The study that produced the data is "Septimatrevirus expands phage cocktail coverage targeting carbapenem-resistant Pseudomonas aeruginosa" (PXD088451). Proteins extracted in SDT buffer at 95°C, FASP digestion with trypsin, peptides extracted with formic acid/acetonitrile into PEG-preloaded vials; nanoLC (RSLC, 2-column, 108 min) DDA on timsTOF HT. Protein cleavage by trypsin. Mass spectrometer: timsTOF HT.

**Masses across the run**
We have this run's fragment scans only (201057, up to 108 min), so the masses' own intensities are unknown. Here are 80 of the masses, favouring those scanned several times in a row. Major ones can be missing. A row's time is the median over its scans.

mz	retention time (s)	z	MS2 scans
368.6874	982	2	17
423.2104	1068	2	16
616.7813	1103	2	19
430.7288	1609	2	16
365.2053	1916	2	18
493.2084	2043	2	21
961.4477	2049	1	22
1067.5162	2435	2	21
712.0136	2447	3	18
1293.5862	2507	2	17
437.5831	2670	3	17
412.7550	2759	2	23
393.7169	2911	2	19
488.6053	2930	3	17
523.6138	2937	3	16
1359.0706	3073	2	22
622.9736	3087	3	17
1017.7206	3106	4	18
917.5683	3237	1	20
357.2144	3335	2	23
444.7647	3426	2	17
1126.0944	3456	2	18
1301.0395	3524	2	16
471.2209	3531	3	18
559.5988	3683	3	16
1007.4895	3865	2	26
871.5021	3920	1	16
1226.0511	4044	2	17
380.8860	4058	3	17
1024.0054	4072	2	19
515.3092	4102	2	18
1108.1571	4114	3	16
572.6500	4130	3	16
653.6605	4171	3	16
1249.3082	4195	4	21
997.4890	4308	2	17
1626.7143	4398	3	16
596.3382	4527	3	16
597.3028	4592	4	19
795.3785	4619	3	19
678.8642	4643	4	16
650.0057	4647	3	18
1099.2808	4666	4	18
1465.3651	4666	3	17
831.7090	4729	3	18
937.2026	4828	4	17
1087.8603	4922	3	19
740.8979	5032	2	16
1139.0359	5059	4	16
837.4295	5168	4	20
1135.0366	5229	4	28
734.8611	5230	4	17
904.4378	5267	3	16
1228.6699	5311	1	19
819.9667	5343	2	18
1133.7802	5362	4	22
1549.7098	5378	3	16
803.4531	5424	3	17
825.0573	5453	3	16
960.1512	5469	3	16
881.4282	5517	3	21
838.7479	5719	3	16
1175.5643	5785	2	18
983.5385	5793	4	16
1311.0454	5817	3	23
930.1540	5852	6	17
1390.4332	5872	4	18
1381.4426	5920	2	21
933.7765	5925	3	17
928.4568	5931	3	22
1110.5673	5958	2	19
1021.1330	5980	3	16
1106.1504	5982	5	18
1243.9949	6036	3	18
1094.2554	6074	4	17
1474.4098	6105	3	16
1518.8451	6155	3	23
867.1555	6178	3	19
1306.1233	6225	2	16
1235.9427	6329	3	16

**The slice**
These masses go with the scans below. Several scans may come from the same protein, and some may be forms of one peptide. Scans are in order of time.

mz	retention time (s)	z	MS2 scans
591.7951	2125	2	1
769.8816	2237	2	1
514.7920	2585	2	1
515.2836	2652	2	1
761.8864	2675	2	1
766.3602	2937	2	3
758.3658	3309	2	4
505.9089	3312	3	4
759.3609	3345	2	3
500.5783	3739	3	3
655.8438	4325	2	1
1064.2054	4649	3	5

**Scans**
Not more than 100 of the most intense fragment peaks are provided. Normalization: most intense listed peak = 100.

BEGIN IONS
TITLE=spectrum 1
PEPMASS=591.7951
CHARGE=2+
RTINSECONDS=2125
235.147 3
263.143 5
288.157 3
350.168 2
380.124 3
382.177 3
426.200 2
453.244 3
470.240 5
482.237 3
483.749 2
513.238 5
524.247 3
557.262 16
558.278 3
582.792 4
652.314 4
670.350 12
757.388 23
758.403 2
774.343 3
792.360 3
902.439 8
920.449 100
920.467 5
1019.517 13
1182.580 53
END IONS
Peak identities:
mz,ion
470.24,y4
557.26,y5
670.35,y6
757.39,y7
920.45,y8
1019.52,y9
263.14,b2
426.20,b3
513.24,b4
902.44,y8-H2O
235.15,a2
582.79,p-H2O^2+
1182.58,p
288.16,internal-SLS
Interpretation: YVYSLSHGEK 99%

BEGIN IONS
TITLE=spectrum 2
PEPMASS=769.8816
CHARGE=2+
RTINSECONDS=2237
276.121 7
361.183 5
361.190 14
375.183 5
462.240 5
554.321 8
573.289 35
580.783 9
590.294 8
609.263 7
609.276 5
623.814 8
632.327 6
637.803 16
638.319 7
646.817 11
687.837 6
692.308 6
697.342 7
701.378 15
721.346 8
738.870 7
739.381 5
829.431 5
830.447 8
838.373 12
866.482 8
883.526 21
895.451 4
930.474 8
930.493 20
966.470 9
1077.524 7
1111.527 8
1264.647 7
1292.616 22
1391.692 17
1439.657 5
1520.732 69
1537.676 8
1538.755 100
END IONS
Peak identities:
mz,ion
276.12,y2
375.18,y3
573.29,y5
701.38,y6
829.43,y7
930.49,y8
1077.52,y9
1292.62,y11
646.82,y11^2+
1391.69,y12
361.19,b3
462.24,b4
609.28,b5
838.37,b7
966.47,b8
632.33,b11^2+
580.78,y10-H2O^2+
637.80,y11-H2O^2+
692.31,b6-H2O
623.81,b11-NH3^2+
687.84,b12-H2O^2+
1538.76,p
Interpretation: FVNTM(+15.99)TQKPTVEQ 99%

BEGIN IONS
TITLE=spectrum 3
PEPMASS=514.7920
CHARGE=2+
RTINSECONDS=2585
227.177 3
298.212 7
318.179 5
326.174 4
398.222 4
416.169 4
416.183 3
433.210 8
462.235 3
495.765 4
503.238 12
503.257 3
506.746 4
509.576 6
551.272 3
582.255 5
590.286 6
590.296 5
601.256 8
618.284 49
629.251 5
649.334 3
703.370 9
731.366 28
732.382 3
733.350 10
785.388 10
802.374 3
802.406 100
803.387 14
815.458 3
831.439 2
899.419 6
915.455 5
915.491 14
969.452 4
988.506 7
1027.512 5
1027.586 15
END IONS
Peak identities:
mz,ion
318.18,y3
433.21,y4
618.28,y6
731.37,y7
802.41,y8
915.49,y9
227.18,b2
298.21,b3
416.18,y4-NH3
601.26,y6-NH3
785.39,y8-NH3
Interpretation: LIAINADNGK 99%

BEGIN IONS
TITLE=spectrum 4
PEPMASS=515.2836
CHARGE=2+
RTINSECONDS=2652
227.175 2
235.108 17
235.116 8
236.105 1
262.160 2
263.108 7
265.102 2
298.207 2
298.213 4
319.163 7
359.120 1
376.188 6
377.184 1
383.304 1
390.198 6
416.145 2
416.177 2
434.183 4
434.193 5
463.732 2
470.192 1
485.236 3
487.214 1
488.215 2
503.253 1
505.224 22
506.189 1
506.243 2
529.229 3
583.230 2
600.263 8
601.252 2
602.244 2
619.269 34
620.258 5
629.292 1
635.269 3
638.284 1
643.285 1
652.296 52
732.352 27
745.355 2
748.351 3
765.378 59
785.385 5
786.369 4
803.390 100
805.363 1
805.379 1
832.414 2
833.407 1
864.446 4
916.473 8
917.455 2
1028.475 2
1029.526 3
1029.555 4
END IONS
Relative to scan 3, this peptide measures about 0.98 Da heavier. The peaks in common include scan 3's b2 and b3. Moved by the same mass: scan 3's y3 to 319.16, y4 to 434.19, y6 to 619.27, y7 to 732.35, y8 to 803.39.
Peak identities:
mz,ion
319.16,y3
434.19,y4
505.22,y5
619.27,y6
732.35,y7
803.39,y8
916.47,y9
227.18,b2
298.21,b3
416.18,y4-H2O
487.21,y5-H2O
601.25,y6-H2O
602.24,y6-NH3
785.39,y8-H2O
786.37,y8-NH3
1029.56,p
359.12,internal-ADN(+0.98)G
Interpretation: LIAINADN(+0.98)GK 95%

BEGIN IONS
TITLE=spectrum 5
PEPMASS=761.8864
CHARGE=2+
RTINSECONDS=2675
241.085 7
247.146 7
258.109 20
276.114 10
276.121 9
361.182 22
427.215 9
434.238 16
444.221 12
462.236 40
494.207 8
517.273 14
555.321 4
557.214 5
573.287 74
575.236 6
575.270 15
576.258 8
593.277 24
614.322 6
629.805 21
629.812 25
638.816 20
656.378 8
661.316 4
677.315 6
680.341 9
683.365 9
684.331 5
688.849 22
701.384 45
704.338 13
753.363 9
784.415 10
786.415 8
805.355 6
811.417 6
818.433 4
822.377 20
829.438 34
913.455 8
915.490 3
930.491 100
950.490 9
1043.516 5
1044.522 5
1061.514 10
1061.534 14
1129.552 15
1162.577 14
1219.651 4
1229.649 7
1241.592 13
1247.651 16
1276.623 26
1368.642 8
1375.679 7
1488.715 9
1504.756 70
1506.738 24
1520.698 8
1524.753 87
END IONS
Against scan 2, the neutral mass is about 15.99 Da lighter. Recurring here: scan 2's b3, b4, y2, y5, y6, y7 and y8. Shifted by that mass: scan 2's b5 to 593.28, b7 to 822.38, b8 to 950.49, y9 to 1061.53, y11 to 1276.62.
Peak identities:
mz,ion
276.12,y2
573.29,y5
701.38,y6
829.44,y7
930.49,y8
1061.53,y9
1162.58,y10
1276.62,y11
638.82,y11^2+
1375.68,y12
247.15,b2
361.18,b3
462.24,b4
593.28,b5
822.38,b7
950.49,b8
1247.65,b11
688.85,b12^2+
258.11,y2-H2O
683.37,y6-H2O
913.46,y8-NH3
1043.52,y9-H2O
1044.52,y9-NH3
629.81,y11-H2O^2+
444.22,b4-H2O
575.27,b5-H2O
576.26,b5-NH3
805.36,b7-NH3
1229.65,b11-H2O
680.34,b12-NH3^2+
434.24,a4
1219.65,a11
753.36,p-NH3^2+
Interpretation: FVNTMTQKPTVEQ 99%

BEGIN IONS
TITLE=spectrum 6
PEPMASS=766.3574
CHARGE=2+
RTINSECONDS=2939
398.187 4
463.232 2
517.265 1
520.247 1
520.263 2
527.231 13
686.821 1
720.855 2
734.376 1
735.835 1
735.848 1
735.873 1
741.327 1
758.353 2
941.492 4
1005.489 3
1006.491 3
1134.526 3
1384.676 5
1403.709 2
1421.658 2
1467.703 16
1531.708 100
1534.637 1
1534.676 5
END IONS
Peak identities:
mz,ion
1005.49,y9
1134.53,y10
1384.68,y12
398.19,b3
527.23,b4
941.49,y9-CH4SO
463.23,b4-CH4SO
1531.71,p
1006.49,y9 iso1
Interpretation: M(+15.99)HLEPGMSLPM(+15.99)TR 80% or M(+15.99)HLEPGM(+15.99)SLPMTR 10%

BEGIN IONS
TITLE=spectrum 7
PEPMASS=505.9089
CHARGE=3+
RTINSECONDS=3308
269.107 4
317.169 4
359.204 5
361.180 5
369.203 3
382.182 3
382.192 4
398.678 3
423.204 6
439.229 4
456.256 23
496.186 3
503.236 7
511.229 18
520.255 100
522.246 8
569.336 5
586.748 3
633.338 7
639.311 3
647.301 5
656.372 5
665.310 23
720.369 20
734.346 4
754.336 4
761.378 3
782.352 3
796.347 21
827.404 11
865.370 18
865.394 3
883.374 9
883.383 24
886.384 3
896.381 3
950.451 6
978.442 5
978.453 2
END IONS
Peak identities:
mz,ion
423.20,y3
520.26,y4
633.34,y5
317.17,y5^2+
720.37,y6
269.11,b2
382.19,b3
511.23,b4
665.31,b6
796.35,b7
398.68,b7^2+
883.38,b8
359.20,y3-CH4SO
456.26,y4-CH4SO
503.24,y4-NH3
656.37,y6-CH4SO
647.30,b6-H2O
865.37,b8-H2O
978.45,b9-H2O
Interpretation: MHLEPGMSLPM(+15.99)TR 99%

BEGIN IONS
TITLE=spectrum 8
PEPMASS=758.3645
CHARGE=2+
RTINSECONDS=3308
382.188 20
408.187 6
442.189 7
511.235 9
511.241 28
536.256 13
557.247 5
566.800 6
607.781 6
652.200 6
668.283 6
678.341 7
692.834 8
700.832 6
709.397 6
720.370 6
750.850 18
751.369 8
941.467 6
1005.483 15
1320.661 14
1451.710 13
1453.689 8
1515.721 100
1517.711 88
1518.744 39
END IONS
Same neutral mass as scan 7, at another charge and at about the same time. The peaks in common include that scan's b3, b4 and y6.
Peak identities:
mz,ion
720.37,y6
1005.48,y9
692.83,y12^2+
382.19,b3
511.24,b4
442.19,b8^2+
1320.66,y12-CH4SO
Interpretation: MHLEPGMSLPM(+15.99)TR 85%

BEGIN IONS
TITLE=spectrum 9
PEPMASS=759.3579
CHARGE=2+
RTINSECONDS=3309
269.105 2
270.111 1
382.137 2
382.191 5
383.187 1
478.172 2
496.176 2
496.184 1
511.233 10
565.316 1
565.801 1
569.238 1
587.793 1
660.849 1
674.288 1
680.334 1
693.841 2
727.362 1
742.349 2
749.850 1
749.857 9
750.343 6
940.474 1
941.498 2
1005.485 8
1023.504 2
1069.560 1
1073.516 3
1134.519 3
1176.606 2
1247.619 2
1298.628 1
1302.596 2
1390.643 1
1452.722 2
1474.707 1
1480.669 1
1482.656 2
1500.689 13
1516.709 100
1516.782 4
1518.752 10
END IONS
Peak identities: none made
Interpretation: no reliable match

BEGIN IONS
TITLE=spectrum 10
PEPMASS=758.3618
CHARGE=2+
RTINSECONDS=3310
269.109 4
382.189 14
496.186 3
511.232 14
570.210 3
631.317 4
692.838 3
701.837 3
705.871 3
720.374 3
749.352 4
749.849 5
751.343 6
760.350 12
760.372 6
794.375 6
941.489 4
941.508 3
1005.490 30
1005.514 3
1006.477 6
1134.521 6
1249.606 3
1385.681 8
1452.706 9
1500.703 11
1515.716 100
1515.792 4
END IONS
Same neutral mass as scan 7, at another charge and at about the same time. The peaks in common include that scan's b2, b3, b4 and y6.
Peak identities:
mz,ion
720.37,y6
1005.49,y9
1134.52,y10
692.84,y12^2+
269.11,b2
382.19,b3
511.23,b4
941.49,y9-CH4SO
749.35,p-H2O^2+
749.85,p-NH3^2+
1515.72,p
Interpretation: MHLEPGMSLPM(+15.99)TR 80% or MHLEPGM(+15.99)SLPMTR 5%

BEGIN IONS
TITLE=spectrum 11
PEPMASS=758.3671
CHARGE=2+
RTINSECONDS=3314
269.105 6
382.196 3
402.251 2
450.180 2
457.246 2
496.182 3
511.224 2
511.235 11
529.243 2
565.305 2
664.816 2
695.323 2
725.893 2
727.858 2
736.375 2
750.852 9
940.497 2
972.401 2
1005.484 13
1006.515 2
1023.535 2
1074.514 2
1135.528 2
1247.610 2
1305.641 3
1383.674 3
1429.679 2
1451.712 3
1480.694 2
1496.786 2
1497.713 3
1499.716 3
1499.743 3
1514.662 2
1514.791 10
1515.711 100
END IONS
Peak identities:
mz,ion
1005.48,y9
1247.61,y11
269.11,b2
382.20,b3
511.24,b4
1515.71,p
Interpretation: MHLEPGM(+15.99)SLPMTR 50% or MHLEPGMSLPM(+15.99)TR 40%

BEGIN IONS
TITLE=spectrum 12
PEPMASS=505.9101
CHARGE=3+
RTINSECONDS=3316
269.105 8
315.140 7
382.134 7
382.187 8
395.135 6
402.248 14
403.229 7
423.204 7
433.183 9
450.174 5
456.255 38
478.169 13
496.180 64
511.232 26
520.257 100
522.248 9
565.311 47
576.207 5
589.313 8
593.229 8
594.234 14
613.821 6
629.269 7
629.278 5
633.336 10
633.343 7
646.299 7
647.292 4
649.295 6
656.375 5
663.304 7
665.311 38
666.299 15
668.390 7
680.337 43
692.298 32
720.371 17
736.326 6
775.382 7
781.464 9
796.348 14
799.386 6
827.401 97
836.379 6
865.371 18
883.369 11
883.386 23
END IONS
The same precursor as scan 7 and at about the same time. The peaks in common include that scan's b4, b6, b7, b8, y3, y4, y5 and y6.
Peak identities:
mz,ion
423.20,y3
520.26,y4
633.34,y5
720.37,y6
269.11,b2
382.19,b3
511.23,b4
665.31,b6
796.35,b7
883.39,b8
456.26,y4-CH4SO
656.38,y6-CH4SO
647.29,b6-H2O
865.37,b8-H2O
433.18,b8-H2O^2+
Interpretation: MHLEPGMSLPM(+15.99)TR 99%
Apparently also in the isolation window: EHDNPVFDYVQR, 3+, precursor 506.91. Ions: b3 382.13, y3 402.25, b4 496.18, y4 565.31, b5 593.23, y5 680.34, b6 692.30, y6 827.40

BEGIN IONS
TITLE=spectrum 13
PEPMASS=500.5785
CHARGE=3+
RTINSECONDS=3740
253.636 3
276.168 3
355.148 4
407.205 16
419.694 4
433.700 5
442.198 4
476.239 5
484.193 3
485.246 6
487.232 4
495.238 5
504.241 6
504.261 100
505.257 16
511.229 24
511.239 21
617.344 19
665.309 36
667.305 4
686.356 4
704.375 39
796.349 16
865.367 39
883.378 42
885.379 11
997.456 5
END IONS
Relative to scan 7, this peptide measures about 15.99 Da lighter. Recurring here: scan 7's b4, b6, b7 and b8. Shifted by that mass: scan 7's y3 to 407.21, y4 to 504.26, y5 to 617.34, y6 to 704.38.
Peak identities:
mz,ion
276.17,y2
407.21,y3
504.26,y4
617.34,y5
704.38,y6
511.23,b4
665.31,b6
796.35,b7
883.38,b8
442.20,b8^2+
487.23,y4-NH3
686.36,y6-H2O
865.37,b8-H2O
Interpretation: MHLEPGMSLPMTR 99%

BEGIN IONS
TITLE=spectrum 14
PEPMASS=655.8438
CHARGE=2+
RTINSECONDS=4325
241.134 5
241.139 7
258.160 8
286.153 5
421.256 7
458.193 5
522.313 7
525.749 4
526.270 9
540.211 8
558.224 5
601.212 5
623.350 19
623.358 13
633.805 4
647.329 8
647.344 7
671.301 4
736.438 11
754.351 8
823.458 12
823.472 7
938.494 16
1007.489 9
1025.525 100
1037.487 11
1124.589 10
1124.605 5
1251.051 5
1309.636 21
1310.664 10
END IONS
Peak identities:
mz,ion
421.26,y3
522.31,y4
623.35,y5
736.44,y6
823.47,y7
938.49,y8
1025.53,y9
1124.59,y10
286.15,b2
1037.49,b9
258.16,a2
647.33,p-NH3^2+
1310.66,p
Interpretation: WVSDSLTTFVR 99%

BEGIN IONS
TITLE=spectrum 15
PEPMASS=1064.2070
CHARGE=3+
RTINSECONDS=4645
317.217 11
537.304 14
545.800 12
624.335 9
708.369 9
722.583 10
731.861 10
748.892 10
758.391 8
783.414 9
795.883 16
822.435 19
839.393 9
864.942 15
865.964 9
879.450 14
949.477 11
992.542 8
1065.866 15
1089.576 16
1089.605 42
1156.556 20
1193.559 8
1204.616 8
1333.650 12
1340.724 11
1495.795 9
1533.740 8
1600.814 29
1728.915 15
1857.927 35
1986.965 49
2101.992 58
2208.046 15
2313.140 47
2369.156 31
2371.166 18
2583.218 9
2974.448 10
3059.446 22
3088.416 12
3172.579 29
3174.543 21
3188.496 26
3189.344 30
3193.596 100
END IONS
Peak identities:
mz,ion
317.22,y3
537.30,y5
624.34,y6
822.44,y8
879.45,y9
992.54,y10
1089.61,y11
1204.62,y12
1333.65,y13
731.86,y14^2+
1533.74,y15
795.88,y16^2+
839.39,y17^2+
2208.05,y22
783.41,b7
1600.81,b15
864.94,b17^2+
1857.93,b18
1986.97,b19
2101.99,b20
1156.56,b22^2+
2369.16,b23
1495.80,b14-H2O
748.89,b14-NH3^2+
Interpretation: KVPEDTLSLQAMTVSGAEEDPLGPTSGYVAK 99%

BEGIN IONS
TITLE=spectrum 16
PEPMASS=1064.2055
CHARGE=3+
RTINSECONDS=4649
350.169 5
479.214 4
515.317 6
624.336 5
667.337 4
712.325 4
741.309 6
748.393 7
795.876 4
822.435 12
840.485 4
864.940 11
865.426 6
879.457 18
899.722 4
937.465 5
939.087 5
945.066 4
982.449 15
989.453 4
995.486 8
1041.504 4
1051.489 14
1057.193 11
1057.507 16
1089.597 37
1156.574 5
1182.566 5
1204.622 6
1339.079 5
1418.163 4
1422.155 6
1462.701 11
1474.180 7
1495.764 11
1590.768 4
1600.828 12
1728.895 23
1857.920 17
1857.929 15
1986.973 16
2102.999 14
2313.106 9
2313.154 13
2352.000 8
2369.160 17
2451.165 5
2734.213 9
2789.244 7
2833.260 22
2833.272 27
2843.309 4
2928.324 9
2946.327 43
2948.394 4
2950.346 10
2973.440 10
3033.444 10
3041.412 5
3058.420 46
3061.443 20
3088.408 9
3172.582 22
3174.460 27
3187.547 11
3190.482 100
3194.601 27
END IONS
Same precursor as scan 15 and at about the same time. The peaks in common include scan 15's b19, b22^2+, b23, y6, y8, y9, y11 and y12.
Peak identities:
mz,ion
624.34,y6
822.44,y8
879.46,y9
1089.60,y11
1204.62,y12
667.34,y13^2+
1462.70,y14
1590.77,y16
1600.83,b15
1728.90,b17
864.94,b17^2+
1857.93,b18
1986.97,b19
1156.57,b22^2+
2369.16,b23
2973.44,b29
748.39,b14-H2O^2+
Interpretation: KVPEDTLSLQAMTVSGAEEDPLGPTSGYVAK 90%

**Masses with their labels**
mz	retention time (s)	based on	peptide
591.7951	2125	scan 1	YVYSLSHGEK
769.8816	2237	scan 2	FVNTM(+15.99)TQKPTVEQ
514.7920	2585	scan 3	LIAINADNGK
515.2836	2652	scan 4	LIAINADN(+0.98)GK
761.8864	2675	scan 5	FVNTMTQKPTVEQ
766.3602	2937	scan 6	M(+15.99)HLEPGMSLPM(+15.99)TR (site uncertain)
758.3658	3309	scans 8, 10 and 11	MHLEPGMSLPM(+15.99)TR
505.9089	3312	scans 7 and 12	MHLEPGMSLPM(+15.99)TR
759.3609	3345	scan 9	no label
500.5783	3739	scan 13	MHLEPGMSLPMTR
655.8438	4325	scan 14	WVSDSLTTFVR
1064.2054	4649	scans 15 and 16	KVPEDTLSLQAMTVSGAEEDPLGPTSGYVAK